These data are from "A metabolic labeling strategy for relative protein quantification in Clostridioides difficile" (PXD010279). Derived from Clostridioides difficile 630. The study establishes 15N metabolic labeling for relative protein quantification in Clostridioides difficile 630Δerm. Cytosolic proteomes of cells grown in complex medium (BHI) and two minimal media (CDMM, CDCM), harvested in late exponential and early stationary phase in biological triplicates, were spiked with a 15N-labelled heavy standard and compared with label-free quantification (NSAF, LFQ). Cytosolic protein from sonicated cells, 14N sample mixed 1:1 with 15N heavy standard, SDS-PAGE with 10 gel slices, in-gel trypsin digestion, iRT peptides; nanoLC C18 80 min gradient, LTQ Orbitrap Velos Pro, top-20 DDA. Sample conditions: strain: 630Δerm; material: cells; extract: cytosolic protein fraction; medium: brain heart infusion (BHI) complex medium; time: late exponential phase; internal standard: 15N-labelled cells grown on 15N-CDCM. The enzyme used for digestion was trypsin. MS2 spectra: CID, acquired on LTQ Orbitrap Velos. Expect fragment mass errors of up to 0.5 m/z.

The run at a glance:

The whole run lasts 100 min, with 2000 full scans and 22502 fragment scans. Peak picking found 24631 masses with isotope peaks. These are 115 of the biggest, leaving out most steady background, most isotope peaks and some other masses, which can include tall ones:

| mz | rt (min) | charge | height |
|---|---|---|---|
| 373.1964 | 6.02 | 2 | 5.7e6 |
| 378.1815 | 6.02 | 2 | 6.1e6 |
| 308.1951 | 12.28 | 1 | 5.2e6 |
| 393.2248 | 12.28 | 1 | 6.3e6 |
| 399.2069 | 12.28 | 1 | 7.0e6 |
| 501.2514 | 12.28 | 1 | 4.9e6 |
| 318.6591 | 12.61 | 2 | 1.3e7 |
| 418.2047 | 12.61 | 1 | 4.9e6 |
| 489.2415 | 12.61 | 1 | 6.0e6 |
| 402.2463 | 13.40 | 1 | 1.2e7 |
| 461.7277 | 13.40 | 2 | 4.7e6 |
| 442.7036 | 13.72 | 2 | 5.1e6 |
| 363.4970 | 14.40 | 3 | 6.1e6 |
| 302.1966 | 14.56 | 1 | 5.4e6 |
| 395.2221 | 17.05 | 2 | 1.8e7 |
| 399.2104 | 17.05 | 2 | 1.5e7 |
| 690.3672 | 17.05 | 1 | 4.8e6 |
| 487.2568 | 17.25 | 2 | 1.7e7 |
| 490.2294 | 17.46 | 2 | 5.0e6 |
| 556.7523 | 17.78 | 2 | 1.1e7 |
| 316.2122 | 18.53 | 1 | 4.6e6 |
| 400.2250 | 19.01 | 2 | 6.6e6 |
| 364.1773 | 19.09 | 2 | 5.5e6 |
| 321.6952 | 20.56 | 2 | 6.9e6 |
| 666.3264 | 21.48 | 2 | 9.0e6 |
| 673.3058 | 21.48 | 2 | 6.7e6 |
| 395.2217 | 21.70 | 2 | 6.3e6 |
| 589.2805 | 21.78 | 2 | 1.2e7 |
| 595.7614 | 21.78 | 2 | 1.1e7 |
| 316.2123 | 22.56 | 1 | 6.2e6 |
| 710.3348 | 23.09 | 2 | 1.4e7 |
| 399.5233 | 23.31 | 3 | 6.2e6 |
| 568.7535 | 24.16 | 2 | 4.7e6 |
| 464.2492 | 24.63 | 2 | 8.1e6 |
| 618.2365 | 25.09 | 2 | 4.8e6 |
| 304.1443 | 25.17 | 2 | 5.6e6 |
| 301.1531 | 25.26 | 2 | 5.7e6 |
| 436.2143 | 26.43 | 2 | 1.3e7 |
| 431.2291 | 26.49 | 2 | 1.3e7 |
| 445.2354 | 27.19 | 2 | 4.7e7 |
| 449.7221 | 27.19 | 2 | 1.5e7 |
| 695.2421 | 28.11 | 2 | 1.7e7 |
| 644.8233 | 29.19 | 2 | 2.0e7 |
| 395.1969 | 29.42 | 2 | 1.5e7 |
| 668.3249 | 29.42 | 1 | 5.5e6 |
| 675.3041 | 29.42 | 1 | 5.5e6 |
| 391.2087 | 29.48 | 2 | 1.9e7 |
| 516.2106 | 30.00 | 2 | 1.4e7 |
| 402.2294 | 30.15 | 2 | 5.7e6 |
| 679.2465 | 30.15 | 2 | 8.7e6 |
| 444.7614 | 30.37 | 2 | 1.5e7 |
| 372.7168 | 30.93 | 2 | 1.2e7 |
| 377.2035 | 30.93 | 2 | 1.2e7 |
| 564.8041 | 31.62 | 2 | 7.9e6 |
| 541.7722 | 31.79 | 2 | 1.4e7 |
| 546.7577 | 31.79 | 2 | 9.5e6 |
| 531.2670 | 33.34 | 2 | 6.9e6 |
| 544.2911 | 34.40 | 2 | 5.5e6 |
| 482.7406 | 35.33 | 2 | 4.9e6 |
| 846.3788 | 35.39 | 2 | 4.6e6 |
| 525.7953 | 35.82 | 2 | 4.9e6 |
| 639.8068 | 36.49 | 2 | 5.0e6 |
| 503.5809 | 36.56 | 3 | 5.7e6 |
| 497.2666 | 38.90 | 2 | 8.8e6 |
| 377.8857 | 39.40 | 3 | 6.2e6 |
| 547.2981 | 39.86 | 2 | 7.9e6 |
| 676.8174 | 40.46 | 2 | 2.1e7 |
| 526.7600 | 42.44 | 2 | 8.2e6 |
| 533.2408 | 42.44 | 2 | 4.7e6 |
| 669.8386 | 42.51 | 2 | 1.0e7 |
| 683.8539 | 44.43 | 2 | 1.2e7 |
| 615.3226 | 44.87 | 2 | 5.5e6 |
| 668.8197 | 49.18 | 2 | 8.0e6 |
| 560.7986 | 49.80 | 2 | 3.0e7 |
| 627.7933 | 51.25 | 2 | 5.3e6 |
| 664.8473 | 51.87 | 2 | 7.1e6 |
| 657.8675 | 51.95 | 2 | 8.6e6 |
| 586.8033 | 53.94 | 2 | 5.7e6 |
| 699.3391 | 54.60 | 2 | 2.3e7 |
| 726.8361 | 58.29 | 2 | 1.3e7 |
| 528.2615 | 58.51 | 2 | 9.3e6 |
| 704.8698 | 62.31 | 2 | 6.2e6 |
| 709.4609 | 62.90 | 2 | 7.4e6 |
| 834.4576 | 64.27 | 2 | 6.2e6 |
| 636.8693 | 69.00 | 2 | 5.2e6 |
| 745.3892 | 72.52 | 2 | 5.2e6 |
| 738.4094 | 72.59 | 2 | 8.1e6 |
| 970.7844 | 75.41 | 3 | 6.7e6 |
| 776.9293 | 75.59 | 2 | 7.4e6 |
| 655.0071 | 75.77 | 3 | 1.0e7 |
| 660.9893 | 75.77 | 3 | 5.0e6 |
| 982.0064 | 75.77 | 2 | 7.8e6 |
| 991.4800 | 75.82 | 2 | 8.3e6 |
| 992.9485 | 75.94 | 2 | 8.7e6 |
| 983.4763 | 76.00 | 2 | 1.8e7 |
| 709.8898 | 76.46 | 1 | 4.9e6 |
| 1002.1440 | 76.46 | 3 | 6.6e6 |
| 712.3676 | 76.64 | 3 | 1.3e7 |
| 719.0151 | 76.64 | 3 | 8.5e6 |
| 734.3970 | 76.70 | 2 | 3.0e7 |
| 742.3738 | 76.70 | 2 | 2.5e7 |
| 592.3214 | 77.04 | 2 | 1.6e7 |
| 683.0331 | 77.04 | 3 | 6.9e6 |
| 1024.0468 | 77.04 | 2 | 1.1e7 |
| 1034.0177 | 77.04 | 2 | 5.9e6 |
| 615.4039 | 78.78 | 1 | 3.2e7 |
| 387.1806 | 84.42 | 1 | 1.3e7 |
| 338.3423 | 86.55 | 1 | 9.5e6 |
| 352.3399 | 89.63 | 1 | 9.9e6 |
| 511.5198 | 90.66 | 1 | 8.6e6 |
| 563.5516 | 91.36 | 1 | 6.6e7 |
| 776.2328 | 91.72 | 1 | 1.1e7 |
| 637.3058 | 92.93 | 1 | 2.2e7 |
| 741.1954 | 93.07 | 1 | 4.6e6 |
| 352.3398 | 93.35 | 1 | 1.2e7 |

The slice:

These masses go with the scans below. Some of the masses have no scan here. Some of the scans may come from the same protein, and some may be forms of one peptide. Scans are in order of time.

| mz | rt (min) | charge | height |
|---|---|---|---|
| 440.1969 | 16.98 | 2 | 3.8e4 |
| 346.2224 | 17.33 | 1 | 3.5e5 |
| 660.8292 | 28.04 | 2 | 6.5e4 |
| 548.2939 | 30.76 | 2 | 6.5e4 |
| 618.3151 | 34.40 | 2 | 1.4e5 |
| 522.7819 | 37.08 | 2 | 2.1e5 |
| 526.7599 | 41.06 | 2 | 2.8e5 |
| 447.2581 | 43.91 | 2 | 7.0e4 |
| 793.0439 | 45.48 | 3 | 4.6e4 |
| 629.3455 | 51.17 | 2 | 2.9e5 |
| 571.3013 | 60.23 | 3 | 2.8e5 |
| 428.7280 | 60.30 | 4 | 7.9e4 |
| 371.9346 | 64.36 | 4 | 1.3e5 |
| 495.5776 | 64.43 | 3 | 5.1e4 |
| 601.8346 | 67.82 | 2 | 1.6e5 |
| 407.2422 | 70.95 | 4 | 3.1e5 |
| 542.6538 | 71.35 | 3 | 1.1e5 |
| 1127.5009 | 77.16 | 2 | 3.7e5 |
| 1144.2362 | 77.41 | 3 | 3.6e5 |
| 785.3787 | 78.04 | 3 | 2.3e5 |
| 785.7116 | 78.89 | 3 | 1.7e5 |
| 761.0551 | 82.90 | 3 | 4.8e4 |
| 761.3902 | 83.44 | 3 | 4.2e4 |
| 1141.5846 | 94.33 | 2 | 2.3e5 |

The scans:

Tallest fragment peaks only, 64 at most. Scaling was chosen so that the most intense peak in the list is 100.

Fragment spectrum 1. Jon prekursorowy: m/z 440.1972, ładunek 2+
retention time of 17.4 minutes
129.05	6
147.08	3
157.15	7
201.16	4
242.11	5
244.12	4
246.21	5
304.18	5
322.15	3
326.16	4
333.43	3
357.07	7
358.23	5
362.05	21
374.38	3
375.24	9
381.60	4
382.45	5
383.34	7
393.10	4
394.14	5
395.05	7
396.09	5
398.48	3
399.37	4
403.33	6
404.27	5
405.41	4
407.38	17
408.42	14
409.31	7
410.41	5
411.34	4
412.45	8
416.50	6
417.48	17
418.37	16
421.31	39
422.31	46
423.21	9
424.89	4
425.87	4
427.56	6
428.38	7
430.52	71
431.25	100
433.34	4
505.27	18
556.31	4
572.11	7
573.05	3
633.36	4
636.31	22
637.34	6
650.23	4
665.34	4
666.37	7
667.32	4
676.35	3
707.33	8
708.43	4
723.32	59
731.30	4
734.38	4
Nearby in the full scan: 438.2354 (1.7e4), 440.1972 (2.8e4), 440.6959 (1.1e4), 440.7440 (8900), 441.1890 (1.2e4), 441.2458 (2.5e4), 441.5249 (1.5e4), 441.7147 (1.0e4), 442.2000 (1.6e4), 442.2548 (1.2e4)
Peaks accounted for:
precursor-H2O(2+) 431.25
y7 723.32
y6 636.31
y7(2+) 362.05
y5 505.27
b4 375.24
b2 157.15
y6+i 637.34
b3 244.12
y1 147.08
b7 676.35
Potential peptides: {"GVSMGEDGK": "98%"}
Protein: 4-hydroxybutyrate CoA transferase (cat2, Q185L2)

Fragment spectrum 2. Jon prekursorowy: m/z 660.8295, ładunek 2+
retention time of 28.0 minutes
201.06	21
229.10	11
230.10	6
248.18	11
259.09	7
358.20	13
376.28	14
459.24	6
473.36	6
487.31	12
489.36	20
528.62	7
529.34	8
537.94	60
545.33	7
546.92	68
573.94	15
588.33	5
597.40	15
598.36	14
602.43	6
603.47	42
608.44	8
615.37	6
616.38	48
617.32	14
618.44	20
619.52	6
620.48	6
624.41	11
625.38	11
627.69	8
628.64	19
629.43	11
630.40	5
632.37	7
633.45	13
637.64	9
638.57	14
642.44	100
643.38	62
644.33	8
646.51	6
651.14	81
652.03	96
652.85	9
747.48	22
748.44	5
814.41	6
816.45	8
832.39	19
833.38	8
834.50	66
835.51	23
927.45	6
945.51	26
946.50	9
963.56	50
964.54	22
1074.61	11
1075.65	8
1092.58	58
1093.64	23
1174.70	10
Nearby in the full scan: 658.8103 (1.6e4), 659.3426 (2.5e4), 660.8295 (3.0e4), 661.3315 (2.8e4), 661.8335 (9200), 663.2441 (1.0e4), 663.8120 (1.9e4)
Peaks accounted for:
precursor-H2O(2+) 652.03
y9(2+) 546.92
y7 834.50
y9 1092.58
y8 963.56
y10(2+) 603.47
b8 or y8-H2O 945.51
y7+i 835.51
y9+i 1093.64
y8+i 964.54
y6 747.48
a2 201.06
y5 618.44
y4 489.36
b7 832.39
y3 376.28
b3 358.20
b4 487.31
b2 229.10
y9-H2O 1074.61
y2 248.18
b10 1174.70
b7+i 833.38
y7-H2O 816.45
b8-H2O 927.45
b7-H2O 814.41
a4 459.24
y5+i 619.52
y6+i 748.44
Potential peptides: {"DIEESEEIKTK": "99%"}
Protein: Chromosomal replication initiator protein DnaA (dnaA, Q18C85)

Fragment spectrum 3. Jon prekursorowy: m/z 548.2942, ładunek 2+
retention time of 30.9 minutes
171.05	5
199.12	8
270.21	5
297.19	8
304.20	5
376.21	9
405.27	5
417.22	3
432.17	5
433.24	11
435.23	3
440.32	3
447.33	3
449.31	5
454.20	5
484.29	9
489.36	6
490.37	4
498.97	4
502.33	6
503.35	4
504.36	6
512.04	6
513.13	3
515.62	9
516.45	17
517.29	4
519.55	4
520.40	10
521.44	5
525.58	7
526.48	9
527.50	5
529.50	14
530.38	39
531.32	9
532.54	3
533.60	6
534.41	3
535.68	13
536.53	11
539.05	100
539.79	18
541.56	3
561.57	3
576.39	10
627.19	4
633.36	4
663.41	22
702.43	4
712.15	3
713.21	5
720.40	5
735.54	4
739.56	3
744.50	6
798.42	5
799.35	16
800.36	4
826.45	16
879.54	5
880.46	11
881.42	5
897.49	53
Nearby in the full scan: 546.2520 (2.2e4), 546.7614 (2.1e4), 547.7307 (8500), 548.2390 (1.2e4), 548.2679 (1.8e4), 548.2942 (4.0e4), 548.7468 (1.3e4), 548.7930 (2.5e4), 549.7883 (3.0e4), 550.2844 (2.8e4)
Peaks accounted for:
precursor-H2O(2+) 539.05
y8 897.49
y6 663.41
y7 826.45
b4 433.24
y8-NH3 880.46
b5 520.40
y5 576.39
y3 376.21
b2 199.12
y4 489.36
b5-H2O 502.33
y8-H2O 879.54
a4 405.27
y8-NH3+i 881.42
b7 720.40
b3 270.21
y8(2+) 449.31
b7-H2O 702.43
Potential peptides: {"VVAYSSLSNR": "99%"}
Protein: Chromosomal replication initiator protein DnaA (dnaA, Q18C85)

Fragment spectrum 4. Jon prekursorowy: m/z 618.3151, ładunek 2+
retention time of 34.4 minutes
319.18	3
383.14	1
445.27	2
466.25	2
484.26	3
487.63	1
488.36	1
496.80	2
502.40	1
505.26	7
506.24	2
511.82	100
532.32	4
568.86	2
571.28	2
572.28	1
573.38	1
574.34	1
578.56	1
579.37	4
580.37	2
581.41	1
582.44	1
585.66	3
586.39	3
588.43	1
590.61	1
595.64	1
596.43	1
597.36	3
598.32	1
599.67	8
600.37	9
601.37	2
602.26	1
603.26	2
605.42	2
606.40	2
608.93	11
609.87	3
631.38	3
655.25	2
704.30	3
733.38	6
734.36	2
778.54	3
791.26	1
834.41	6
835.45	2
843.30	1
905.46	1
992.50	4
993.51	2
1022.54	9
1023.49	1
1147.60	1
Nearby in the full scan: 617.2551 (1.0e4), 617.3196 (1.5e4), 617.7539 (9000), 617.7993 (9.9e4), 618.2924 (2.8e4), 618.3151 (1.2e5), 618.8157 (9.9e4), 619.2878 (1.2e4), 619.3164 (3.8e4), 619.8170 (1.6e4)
Peaks accounted for:
y9(2+) 511.82
precursor-H2O(2+) 608.93
y9 1022.54
y5 532.32
y6 631.38
b6 704.30
y7 778.54
y10(2+) 568.86
y9+i 1023.49
Potential peptides: {"VNPM(+15.99)FVSGNVR": "99%"}
Protein: 4-hydroxybutyrate CoA transferase (cat2, Q185L2)

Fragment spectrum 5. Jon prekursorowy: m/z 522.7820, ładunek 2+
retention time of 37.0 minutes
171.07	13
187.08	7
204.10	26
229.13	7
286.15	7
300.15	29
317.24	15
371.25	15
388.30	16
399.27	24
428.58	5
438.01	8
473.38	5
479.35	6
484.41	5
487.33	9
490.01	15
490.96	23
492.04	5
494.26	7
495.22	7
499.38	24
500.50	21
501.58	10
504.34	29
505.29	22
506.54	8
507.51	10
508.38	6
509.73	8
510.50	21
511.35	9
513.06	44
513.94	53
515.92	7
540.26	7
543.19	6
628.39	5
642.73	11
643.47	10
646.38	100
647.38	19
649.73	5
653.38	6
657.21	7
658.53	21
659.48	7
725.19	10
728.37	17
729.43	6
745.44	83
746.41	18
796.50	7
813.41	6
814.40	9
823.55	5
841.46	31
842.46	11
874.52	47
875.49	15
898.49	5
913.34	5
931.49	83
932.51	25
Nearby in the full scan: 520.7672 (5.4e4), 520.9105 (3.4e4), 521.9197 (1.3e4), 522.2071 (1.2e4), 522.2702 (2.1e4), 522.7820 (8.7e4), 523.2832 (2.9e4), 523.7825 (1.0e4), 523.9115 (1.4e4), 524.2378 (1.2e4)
Peaks accounted for:
y6 646.38
y7 745.44
y9 931.49
precursor-H2O(2+) 513.94
y8 874.52
b8 841.46
b3 300.15
y2 204.10
y9+i 932.51
b4 399.27
y6+i 647.38
y7+i 746.41
b7 728.37
y4 388.30
a4 or y4-NH3 371.25
y3 317.24
y8+i 875.49
b2 171.07
b8+i 842.46
y8(2+) 438.01
b6 657.21
y2-NH3 187.08
a8 813.41
b7+i 729.43
b9 898.49
b8-H2O 823.55
y6-H2O 628.39
Potential peptides: {"IGEVEEAIGK": "99%"}
Protein: 4-hydroxybutyrate CoA transferase (cat2, Q185L2)

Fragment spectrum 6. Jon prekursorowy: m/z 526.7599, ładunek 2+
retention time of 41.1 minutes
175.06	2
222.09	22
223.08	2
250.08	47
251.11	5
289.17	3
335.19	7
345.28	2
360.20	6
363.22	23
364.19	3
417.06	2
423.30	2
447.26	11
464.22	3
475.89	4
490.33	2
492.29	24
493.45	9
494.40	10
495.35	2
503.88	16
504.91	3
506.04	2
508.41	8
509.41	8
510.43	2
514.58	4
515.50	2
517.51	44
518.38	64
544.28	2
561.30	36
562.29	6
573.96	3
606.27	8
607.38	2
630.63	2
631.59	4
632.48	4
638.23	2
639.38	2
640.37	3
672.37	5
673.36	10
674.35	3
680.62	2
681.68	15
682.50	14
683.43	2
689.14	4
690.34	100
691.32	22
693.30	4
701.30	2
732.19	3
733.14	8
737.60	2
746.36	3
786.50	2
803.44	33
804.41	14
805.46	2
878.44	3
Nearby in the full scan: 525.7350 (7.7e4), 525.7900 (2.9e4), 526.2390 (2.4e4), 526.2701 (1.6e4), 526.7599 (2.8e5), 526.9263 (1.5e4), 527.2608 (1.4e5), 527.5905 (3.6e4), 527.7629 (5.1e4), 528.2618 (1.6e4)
Peaks accounted for: none
Potential peptides: not identified

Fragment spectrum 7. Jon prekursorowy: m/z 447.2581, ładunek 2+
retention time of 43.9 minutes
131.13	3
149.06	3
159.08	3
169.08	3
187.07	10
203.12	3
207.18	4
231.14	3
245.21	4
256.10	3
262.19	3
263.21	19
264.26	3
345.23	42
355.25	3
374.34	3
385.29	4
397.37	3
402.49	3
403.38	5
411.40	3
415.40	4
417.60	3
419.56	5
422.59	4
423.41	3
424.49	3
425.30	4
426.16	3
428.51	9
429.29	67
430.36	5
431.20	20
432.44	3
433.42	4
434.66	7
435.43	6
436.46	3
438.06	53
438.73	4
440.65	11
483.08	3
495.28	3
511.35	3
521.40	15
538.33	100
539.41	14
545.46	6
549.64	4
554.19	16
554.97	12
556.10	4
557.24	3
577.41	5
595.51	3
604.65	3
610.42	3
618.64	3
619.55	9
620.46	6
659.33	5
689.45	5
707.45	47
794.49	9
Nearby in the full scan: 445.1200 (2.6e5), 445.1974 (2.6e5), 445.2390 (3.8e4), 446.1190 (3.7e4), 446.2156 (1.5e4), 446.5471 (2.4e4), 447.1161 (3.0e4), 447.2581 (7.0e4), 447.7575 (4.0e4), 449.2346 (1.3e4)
Peaks accounted for:
precursor-H2O(2+) 438.06
y6 707.45
y6-H2O(2+) or a4 345.23
y4 521.40
b2 187.07
y7 794.49
y6-H2O 689.45
b4-H2O 355.25
a2 159.08
b2-H2O 169.08
y3 374.34
b3-H2O 256.10
Potential peptides: {"VSSVFNLK": "98%"}
Protein: Chromosomal replication initiator protein DnaA (dnaA, Q18C85)

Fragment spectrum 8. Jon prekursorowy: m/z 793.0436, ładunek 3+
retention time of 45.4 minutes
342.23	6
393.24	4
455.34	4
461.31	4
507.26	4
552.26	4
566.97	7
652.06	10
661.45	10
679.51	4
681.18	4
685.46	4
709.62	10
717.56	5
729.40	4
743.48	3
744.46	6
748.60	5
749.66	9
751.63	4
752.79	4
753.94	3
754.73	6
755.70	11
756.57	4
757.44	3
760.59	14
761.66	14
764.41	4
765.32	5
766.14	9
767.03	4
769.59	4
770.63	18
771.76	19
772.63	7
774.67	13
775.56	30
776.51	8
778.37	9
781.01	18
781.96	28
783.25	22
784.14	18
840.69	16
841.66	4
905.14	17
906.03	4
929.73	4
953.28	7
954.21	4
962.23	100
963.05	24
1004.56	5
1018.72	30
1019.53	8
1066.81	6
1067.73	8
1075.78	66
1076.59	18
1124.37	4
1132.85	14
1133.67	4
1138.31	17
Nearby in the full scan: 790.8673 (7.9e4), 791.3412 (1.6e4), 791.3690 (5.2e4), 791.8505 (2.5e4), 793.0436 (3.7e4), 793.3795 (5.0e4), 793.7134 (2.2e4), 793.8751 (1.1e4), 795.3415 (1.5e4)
Peaks accounted for:
y17(2+) 962.23
y19(2+) or b9 1075.78
y18(2+) 1018.72
y14(2+) 783.25
y16(2+) 905.14
y15(2+) 840.69
y10 or y20(2+) 1132.85
y7 760.59
y20(3+) 755.70
y12(2+) 652.06
y6 661.45
y13(2+) 709.62
y9 1004.56
b4 455.34
y4 461.31
Potential peptides: {"INNINEDM(+15.99)N(+0.98)GIKDEVSIANEK": "65%", "another sequence or form": "35%"}
Protein: Chromosome segregation protein (CD630_20760, Q188E4), if the peptide is right

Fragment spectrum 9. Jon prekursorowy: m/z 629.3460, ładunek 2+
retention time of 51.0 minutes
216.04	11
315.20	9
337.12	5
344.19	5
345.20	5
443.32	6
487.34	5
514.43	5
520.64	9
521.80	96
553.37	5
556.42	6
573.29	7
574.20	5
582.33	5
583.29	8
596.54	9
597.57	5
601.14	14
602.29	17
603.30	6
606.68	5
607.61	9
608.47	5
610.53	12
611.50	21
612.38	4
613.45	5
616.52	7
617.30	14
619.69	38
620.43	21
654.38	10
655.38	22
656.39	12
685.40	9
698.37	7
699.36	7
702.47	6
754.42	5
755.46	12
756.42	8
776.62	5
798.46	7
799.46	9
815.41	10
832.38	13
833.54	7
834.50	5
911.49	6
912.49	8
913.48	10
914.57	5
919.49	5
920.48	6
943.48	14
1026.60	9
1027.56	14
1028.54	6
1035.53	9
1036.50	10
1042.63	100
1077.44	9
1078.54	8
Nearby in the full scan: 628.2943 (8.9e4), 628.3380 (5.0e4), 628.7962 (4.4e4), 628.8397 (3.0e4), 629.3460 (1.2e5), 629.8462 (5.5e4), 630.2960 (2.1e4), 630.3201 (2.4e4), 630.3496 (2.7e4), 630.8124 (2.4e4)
Peaks accounted for:
y9 1042.63
y9(2+) 521.80
precursor-H2O(2+) 620.43
b8 943.48
y7 832.38
b2 216.04
b7 815.41
y3 315.20
y6 685.40
y7+i 833.54
b5 573.29
b7-NH3 798.46
y5 556.42
b6 702.47
y4 443.32
Potential peptides: {"SQPLFELQPAK": "99%"}
Protein: 4-hydroxybutyrate CoA transferase (cat2, Q185L2)

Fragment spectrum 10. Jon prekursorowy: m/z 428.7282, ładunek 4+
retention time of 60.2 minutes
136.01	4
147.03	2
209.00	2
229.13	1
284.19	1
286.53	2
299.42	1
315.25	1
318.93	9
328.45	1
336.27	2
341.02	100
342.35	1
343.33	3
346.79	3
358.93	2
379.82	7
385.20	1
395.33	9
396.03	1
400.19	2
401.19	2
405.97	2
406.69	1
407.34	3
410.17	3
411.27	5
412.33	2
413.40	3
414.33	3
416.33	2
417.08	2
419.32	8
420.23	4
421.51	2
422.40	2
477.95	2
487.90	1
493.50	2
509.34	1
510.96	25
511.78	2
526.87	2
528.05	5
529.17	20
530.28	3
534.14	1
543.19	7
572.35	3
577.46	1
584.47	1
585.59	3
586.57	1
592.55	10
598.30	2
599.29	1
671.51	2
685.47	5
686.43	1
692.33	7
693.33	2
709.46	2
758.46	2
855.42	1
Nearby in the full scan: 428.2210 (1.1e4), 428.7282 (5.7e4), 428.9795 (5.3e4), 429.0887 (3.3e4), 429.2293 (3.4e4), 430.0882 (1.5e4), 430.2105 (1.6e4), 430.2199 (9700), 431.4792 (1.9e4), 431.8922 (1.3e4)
Peaks accounted for:
y9(3+) 341.02
y9(2+) 510.96
b5 529.17
y10(2+) 592.55
y10(3+) 395.33
b7-H2O(2+) 419.32
y5 543.19
b6 692.33
y7(2+) 379.82
imm(Y) 136.01
b6(2+) 346.79
b5+i 530.28
y6 671.51
b6+i 693.33
y6(2+) 336.27
y7 758.46
Potential peptides: {"KGDEVYYVSKPLADK": "99%"}
Protein: Isoleucine--tRNA ligase (ileS, Q182V2)

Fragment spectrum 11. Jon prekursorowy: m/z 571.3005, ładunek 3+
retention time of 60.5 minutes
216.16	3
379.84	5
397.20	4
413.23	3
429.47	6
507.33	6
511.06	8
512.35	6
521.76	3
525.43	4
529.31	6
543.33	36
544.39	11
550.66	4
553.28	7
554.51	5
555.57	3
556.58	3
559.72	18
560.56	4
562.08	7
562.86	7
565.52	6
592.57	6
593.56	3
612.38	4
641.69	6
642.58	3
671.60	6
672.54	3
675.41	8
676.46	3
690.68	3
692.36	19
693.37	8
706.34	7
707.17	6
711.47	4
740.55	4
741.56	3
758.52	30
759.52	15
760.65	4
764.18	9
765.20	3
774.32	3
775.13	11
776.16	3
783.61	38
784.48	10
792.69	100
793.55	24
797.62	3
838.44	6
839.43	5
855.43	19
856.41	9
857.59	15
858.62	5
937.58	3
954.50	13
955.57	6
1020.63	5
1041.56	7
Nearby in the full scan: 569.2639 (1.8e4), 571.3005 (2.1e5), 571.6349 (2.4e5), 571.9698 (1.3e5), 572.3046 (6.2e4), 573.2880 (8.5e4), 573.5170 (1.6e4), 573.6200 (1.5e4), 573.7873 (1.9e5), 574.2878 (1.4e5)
The same neutral mass as scan 10, at another charge and at about the same time. Shared peaks include that scan's b5, b6, y5, y7 and y7(2+).
Peaks accounted for:
y14(2+) 792.69
b14(2+) 783.61
y5 543.33
y7 758.52
b7 855.43
b6 692.36
y8 857.59
y7+i 759.52
b8 954.50
y5+i 544.39
y13(2+) 764.18
b7+i 856.41
b6+i 693.37
b9 1041.56
b5 529.31
b7-NH3 838.44
b8+i 955.57
y8+i 858.62
y9 1020.63
y7(2+) 379.84
b4-NH3 413.23
Potential peptides: {"KGDEVYYVSKPLADK": "99%"}
Protein: Isoleucine--tRNA ligase (ileS, Q182V2)

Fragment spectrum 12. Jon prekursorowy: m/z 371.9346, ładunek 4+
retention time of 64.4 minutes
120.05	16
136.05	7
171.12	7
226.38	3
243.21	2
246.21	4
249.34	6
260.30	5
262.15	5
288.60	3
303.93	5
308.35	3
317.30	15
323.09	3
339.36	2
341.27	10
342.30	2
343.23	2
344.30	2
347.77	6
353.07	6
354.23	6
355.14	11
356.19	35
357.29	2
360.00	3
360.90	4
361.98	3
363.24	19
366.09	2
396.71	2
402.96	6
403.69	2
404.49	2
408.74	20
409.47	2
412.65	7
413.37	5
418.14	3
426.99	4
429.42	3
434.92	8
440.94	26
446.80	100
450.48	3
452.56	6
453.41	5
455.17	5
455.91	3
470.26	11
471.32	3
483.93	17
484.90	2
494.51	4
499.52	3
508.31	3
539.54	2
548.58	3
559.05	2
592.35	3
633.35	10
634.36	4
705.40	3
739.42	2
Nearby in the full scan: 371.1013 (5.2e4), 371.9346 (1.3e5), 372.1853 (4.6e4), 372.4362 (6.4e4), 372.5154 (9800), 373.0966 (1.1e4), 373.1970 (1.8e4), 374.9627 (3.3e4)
Peaks accounted for:
y11(3+) 446.80
y10(3+) 408.74
y8(2+) 483.93
imm(F) 120.05
y4 470.26
y5 633.35
y3 341.27
imm(Y) 136.05
b2 262.15
y5+i 634.36
y4+i 471.32
b6 739.42
Potential peptides: {"FNKEGYIYEGHK": "99%"}
Protein: Isoleucine--tRNA ligase (ileS, Q182V2)

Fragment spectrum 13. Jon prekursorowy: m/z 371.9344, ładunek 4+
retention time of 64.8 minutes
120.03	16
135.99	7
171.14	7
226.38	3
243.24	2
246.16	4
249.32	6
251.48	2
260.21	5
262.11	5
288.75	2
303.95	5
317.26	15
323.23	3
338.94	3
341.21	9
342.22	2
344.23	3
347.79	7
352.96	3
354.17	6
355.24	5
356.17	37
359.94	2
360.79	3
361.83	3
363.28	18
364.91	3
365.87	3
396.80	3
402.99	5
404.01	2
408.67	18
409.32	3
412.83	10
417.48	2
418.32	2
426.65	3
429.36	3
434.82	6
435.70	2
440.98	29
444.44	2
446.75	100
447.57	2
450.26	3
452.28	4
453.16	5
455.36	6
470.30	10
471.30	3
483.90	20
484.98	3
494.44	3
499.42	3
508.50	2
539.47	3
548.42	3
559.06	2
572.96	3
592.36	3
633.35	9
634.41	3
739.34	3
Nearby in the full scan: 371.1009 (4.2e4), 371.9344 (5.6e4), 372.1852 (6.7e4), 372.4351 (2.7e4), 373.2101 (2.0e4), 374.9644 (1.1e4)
Same precursor as scan 12 and at about the same time. Shared peaks include scan 12's b2, b6, y3, y4, y5, y8(2+), y10(3+) and y11(3+).
Peaks accounted for:
y11(3+) 446.75
y8(2+) 483.90
y10(3+) 408.67
imm(F) 120.03
y4 470.30
y3 341.21
y5 633.35
b2 262.11
y5+i 634.41
y4+i 471.30
b6 739.34
Potential peptides: {"FNKEGYIYEGHK": "99%"}
Protein: Isoleucine--tRNA ligase (ileS, Q182V2)

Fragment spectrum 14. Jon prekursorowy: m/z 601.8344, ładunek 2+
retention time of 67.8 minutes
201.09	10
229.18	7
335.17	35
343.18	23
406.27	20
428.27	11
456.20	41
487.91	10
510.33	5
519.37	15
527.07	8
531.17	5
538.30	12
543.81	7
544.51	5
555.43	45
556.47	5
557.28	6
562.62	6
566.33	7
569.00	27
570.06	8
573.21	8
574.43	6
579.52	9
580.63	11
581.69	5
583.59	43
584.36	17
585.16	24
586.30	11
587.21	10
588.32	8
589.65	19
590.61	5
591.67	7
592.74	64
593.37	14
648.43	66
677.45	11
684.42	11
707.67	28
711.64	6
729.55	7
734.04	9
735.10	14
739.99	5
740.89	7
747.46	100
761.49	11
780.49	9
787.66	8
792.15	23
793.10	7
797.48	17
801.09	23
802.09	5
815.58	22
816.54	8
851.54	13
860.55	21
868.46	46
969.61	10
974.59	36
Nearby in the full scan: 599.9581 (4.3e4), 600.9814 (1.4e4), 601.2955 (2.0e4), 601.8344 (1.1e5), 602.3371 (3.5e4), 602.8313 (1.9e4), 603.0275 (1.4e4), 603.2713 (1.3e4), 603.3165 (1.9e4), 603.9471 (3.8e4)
Peaks accounted for:
y7 747.46
y6 648.43
precursor-H2O(2+) 592.74
b8 868.46
b5 555.43
b4 456.20
y9 974.59
y3 335.17
b3 343.18
y8 860.55
y4 406.27
b7 797.48
y5 519.37
b8-NH3 851.54
b5-NH3 538.30
b6 684.42
a4 428.27
y9(2+) 487.91
b9 969.61
a2 201.09
b7-NH3 780.49
b2 229.18
y7-H2O 729.55
b5+i 556.47
y10(2+) 544.51
Potential peptides: {"DLNLVELATSK": "99%"}
Protein: Chromosome segregation protein (CD630_20760, Q188E4)

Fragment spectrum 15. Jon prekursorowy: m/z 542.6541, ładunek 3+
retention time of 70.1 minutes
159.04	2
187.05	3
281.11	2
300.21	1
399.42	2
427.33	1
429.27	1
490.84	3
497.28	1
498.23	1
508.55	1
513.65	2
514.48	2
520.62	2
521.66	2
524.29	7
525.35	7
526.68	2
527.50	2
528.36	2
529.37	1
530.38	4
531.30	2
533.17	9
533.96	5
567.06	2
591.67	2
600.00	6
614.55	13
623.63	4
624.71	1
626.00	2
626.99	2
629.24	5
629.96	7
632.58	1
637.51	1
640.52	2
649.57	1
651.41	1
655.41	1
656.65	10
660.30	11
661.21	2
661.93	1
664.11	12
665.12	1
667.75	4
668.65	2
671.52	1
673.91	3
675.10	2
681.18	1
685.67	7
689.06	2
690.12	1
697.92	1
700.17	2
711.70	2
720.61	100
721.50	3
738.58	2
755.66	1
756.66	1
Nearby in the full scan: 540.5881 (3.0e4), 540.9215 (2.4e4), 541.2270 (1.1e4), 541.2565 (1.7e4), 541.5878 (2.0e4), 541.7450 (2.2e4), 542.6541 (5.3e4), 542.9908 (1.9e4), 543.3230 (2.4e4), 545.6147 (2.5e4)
Peaks accounted for:
y13(2+) 720.61
y11(2+) 614.55
y12(2+) 664.11
b2 187.05
a2 159.04
Potential peptides: {"SVLVPDLVLDKDGKK": "90%"}
Protein: Isoleucine--tRNA ligase (ileS, Q182V2)

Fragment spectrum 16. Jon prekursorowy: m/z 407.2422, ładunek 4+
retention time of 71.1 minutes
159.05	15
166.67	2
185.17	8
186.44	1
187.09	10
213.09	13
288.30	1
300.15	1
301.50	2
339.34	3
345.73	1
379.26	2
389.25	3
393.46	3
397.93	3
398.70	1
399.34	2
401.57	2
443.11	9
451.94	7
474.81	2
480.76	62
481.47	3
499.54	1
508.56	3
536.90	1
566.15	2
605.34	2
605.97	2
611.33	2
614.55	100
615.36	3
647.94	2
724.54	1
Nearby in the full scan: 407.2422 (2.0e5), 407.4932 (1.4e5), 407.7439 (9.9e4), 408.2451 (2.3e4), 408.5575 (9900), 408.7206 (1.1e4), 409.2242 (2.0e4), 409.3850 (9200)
Peaks accounted for:
y11(2+) 614.55
y13(3+) 480.76
a2 159.05
b2 187.09
y12(3+) or y8-H2O(2+) 443.11
y8(2+) 451.94
y7-H2O(2+) 393.46
y9(2+) 508.56
y9(3+) 339.34
y11-H2O(2+) 605.34
Potential peptides: {"SVLVPDLVLDKDGKK": "99%"}
Protein: Isoleucine--tRNA ligase (ileS, Q182V2)

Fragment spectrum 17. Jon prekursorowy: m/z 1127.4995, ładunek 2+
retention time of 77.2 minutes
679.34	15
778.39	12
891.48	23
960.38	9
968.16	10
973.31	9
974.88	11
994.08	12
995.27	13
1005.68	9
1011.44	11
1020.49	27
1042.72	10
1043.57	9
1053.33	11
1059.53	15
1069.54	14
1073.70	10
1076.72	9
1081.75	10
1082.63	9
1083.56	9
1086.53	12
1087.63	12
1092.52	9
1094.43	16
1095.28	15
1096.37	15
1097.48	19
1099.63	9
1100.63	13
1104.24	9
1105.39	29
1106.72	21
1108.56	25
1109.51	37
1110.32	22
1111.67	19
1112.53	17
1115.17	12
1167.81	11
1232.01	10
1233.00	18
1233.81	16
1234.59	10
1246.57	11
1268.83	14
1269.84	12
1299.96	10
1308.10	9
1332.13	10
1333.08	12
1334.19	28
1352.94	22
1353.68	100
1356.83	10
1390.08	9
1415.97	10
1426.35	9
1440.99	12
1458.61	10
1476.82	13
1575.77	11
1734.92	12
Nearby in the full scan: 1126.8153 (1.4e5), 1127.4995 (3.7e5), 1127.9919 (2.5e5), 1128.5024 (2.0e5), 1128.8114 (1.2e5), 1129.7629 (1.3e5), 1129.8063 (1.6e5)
Peaks accounted for:
y8 1020.49
y7 891.48
y5 679.34
b12 1476.82
y6 778.39
y14 1734.92
b13 1575.77
y10 1246.57
b12-H2O 1458.61
Potential peptides: {"C(+71.04)DMVDDEELLELVEM(+15.99)EVR": "90%"}
Protein: Elongation factor Tu (tuf1, Q18CE4)

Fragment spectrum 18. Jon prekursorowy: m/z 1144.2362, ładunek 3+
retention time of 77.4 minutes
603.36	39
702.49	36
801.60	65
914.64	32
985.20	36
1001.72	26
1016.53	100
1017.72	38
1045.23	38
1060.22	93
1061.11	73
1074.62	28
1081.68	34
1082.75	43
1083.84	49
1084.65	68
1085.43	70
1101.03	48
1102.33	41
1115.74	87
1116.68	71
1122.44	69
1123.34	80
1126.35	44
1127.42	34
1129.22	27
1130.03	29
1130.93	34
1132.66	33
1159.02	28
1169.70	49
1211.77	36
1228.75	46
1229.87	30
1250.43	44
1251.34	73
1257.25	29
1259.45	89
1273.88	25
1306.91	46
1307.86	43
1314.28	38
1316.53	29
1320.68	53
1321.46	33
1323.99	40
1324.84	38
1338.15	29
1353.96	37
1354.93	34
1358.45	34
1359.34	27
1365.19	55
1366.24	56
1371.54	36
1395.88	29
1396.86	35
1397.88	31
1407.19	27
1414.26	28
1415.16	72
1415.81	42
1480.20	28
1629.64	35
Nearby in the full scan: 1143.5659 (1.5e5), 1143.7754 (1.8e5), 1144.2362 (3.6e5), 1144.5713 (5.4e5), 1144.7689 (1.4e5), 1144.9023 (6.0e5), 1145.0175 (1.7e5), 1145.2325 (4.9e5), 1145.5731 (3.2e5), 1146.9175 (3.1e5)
Peaks accounted for:
b9 or y18(2+) 1016.53
b23(2+) 1259.45
y10 1115.74
b26(2+) 1415.16
y10+i 1116.68
y7 801.60
b25(2+) 1365.19
y11 1228.75
b20(2+) 1102.33
y5 603.36
y6 702.49
y25(2+) 1396.86
y8 914.64
y11+i 1229.87
b21(2+) 1159.02
y9 1001.72
y23(2+) 1273.88
Potential peptides: {"LPEGIEM(+15.99)VMPGDNVTM(+15.99)EVDLINSIVVEEGLR": "55%", "LPEGIEMVM(+15.99)PGDNVTM(+15.99)EVDLINSIVVEEGLR": "25%", "LPEGIEM(+15.99)VM(+15.99)PGDNVTMEVDLINSIVVEEGLR": "5%"}
Protein: Elongation factor Tu (tuf1, Q18CE4)

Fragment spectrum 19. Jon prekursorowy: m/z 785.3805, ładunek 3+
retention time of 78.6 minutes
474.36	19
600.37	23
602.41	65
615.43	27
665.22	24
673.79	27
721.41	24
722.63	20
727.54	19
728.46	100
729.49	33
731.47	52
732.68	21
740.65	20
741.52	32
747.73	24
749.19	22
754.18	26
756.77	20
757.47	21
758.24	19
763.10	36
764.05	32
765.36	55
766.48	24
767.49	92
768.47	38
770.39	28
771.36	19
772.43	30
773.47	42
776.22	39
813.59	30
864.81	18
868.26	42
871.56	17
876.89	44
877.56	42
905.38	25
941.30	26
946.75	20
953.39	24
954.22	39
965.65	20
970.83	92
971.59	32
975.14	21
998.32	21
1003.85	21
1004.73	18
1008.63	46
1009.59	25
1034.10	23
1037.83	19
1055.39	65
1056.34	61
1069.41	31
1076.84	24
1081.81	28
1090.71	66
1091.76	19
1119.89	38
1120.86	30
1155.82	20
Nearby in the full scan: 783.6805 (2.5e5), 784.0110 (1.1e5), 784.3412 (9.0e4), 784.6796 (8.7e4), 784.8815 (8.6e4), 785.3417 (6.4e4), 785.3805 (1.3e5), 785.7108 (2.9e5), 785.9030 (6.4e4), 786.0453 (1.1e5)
Peaks accounted for:
y17(2+) 970.83
b20(2+) 1090.71
y6 602.41
y7 or y13(2+) 765.36
b13(2+) 731.47
y9 1008.63
b15(2+) 876.89
y14(2+) 813.59
b20-H2O(2+) 1081.81
b6 615.43
b12(2+) 673.79
b17(2+) 941.30
y9+i 1009.59
b16(2+) 905.38
b19(2+) 1034.10
b11(2+) 600.37
y10 1155.82
y4 474.36
Potential peptides: {"SRGNTVNPMELFDQYGADALR": "99%"}
Protein: Isoleucine--tRNA ligase (ileS, Q182V2)

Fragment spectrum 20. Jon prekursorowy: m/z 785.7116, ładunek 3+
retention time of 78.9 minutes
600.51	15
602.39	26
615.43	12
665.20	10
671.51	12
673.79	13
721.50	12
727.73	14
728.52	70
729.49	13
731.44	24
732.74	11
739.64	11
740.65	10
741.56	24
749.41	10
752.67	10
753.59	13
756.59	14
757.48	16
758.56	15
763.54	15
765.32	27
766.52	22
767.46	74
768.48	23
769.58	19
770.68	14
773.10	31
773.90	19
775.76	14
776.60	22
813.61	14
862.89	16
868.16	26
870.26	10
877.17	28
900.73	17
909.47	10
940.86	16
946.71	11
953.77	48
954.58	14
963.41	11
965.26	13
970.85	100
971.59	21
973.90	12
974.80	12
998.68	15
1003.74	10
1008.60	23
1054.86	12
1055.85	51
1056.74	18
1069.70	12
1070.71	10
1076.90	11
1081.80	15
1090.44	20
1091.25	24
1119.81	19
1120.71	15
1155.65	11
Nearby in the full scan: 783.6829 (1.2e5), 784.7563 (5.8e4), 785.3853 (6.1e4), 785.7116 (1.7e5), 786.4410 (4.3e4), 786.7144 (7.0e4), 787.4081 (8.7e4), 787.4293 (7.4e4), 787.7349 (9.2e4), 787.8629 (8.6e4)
Peaks accounted for:
y17(2+) 970.85
y19(2+) 1055.85
b15(2+) 877.17
y7 or y13(2+) 765.32
y6 602.39
b13(2+) 731.44
y9 1008.60
b18(2+) 998.68
b11(2+) 600.51
y14(2+) 813.61
b6 615.43
y10 1155.65
Potential peptides: {"SRGNTVNPMELFDQYGADALR selected as M+1": "99%"}
Protein: Isoleucine--tRNA ligase (ileS, Q182V2)

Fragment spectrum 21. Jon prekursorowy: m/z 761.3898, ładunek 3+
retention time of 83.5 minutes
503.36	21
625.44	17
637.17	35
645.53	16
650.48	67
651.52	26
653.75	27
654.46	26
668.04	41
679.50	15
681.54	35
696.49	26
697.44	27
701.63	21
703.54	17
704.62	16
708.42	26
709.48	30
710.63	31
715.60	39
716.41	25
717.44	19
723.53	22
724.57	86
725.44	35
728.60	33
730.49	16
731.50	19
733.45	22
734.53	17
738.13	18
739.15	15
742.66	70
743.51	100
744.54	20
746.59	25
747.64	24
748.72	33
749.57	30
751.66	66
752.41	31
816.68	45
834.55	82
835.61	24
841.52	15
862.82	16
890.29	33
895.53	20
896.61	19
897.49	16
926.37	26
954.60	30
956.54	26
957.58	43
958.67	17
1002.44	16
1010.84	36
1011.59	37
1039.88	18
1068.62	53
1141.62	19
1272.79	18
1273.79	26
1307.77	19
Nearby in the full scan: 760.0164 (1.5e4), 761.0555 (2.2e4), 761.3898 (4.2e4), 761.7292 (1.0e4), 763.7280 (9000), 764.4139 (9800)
Peaks accounted for:
b12(2+) 724.57
y7 834.55
y5 650.48
b14(2+) 816.68
b11(2+) 668.04
y17(2+) 1010.84
b15(2+) 890.29
b16(2+) 954.60
y5+i 651.52
y6-NH3 746.59
y7+i 835.61
y4 503.36
b6-NH3 731.50
b6-H2O 730.49
Potential peptides: {"FNNLMKDVEENLAIFELNK selected as M+1": "65%", "FNNLMKDVEEN(+0.98)LAIFELNK": "15%", "FNN(+0.98)LMKDVEENLAIFELNK": "10%", "FN(+0.98)NLMKDVEENLAIFELNK": "5%"}
Protein: Isoleucine--tRNA ligase (ileS, Q182V2)

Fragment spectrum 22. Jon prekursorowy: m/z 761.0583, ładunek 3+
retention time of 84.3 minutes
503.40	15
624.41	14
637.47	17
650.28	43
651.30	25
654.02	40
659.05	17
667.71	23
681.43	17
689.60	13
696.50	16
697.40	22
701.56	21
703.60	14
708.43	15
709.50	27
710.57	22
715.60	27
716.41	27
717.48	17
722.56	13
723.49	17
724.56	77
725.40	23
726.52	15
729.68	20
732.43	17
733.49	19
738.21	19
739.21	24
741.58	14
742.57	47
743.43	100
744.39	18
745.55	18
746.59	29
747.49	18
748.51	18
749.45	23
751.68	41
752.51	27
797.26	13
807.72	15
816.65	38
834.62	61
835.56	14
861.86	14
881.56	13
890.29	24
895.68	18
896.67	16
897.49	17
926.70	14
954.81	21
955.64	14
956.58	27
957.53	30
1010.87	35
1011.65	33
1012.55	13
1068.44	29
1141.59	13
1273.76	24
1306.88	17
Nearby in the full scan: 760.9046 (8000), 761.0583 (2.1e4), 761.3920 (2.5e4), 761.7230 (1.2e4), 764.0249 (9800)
Peaks accounted for:
b12(2+) 724.56
y7 834.62
y5 650.28
b14(2+) 816.65
y17(2+) or b17(2+) 1010.87
b15(2+) 890.29
b11(2+) 667.71
b16(2+) 954.81
b6 748.51
y4 503.40
y7+i 835.56
Potential peptides: {"FNNLMKDVEENLAIFELNK": "30%", "another sequence or form": "70%"}
Protein: Isoleucine--tRNA ligase (ileS, Q182V2), if the peptide is right

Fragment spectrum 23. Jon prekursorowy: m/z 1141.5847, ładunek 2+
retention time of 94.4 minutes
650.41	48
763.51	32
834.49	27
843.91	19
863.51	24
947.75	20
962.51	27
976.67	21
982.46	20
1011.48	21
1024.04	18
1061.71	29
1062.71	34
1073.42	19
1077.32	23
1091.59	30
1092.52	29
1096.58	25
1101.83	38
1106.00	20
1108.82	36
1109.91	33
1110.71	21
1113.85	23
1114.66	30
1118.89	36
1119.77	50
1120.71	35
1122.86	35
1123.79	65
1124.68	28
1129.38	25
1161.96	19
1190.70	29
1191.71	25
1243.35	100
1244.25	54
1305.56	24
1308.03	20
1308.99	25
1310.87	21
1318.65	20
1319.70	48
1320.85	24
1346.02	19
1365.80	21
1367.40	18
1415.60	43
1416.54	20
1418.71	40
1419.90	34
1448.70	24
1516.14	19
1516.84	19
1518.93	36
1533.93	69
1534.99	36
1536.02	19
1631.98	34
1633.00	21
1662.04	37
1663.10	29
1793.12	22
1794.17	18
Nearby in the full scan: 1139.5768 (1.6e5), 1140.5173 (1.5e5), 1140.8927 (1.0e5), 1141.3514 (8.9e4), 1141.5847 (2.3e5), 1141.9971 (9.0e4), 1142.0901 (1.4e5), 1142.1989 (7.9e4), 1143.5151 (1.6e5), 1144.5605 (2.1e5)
Peaks accounted for:
y13 1533.93
y5 650.41
y11 1319.70
y12 1418.71
y14 1662.04
y13+i 1534.99
b13 1518.93
b14 1631.98
y12+i 1419.90
y6 763.51
b9 1091.59
y10 1190.70
y14+i 1663.10
y9 1061.71
y7 834.49
b8 962.51
y10+i 1191.71
y11+i 1320.85
b7 863.51
y15 1793.12
b14+i 1633.00
y8 947.75
y13-NH3 1516.84
y15+i 1794.17
Potential peptides: {"FNNLMKDVEENLAIFELNK selected as M+1": "99%"}
Protein: Isoleucine--tRNA ligase (ileS, Q182V2)

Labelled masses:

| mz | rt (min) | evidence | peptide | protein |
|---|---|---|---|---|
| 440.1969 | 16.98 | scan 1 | GVSMGEDGK | cat2 |
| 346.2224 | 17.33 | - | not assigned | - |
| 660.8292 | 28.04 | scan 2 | DIEESEEIKTK | dnaA |
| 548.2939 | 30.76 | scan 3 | VVAYSSLSNR | dnaA |
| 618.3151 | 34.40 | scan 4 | VNPM(+15.99)FVSGNVR | cat2 |
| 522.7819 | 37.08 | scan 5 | IGEVEEAIGK | cat2 |
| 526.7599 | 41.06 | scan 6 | not assigned | - |
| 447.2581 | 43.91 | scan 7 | VSSVFNLK | dnaA |
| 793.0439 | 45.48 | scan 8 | INNINEDM(+15.99)N(+0.98)GIKDEVSIANEK (uncertain) | Chromosome segregation protein (Q188E4), if the peptide is right |
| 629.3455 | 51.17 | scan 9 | SQPLFELQPAK | cat2 |
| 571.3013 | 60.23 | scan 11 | KGDEVYYVSKPLADK | ileS |
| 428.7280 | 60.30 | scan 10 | KGDEVYYVSKPLADK | ileS |
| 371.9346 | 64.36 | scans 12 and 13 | FNKEGYIYEGHK | ileS |
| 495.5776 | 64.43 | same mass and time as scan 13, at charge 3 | FNKEGYIYEGHK | ileS |
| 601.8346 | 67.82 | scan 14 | DLNLVELATSK | Chromosome segregation protein (Q188E4) |
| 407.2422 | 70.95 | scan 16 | SVLVPDLVLDKDGKK | ileS |
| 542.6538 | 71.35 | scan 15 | SVLVPDLVLDKDGKK | ileS |
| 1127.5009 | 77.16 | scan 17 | C(+71.04)DMVDDEELLELVEM(+15.99)EVR | tuf1 |
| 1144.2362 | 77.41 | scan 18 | LPEGIEM(+15.99)VMPGDNVTM(+15.99)EVDLINSIVVEEGLR (site uncertain) | tuf1 |
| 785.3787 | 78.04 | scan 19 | SRGNTVNPMELFDQYGADALR | ileS |
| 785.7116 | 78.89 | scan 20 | SRGNTVNPMELFDQYGADALR selected as M+1 | ileS |
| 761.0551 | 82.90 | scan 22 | FNNLMKDVEENLAIFELNK (only a guess) | ileS, if the peptide is right |
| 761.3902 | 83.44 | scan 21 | FNNLMKDVEENLAIFELNK selected as M+1 (uncertain) | ileS |
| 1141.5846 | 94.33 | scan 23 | FNNLMKDVEENLAIFELNK selected as M+1 | ileS |

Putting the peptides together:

- Scans 1, 4, 5 and 9: 4 peptides of 4-hydroxybutyrate CoA transferase (cat2, Q185L2). These scans cover residues 77-87, 179-199 and 342-350 of its 435 residues.
- Scans 2, 3 and 7: 3 peptides of Chromosomal replication initiator protein DnaA (dnaA, Q18C85). These scans cover residues 314-323, 355-362 and 419-429 of its 439 residues.
- Scans 10, 11, 12, 13, 15, 16, 19, 20, 21 and 23: 5 peptides of Isoleucine--tRNA ligase (ileS, Q182V2). These scans cover residues 167-178, 249-263, 578-592, 596-616 and 686-704 of its 1035 residues. Scan 22 may belong here too.
- Scans 17 and 18: 2 peptides of Elongation factor Tu (tuf1, Q18CE4). These scans cover residues 139-156 and 347-377 of its 397 residues.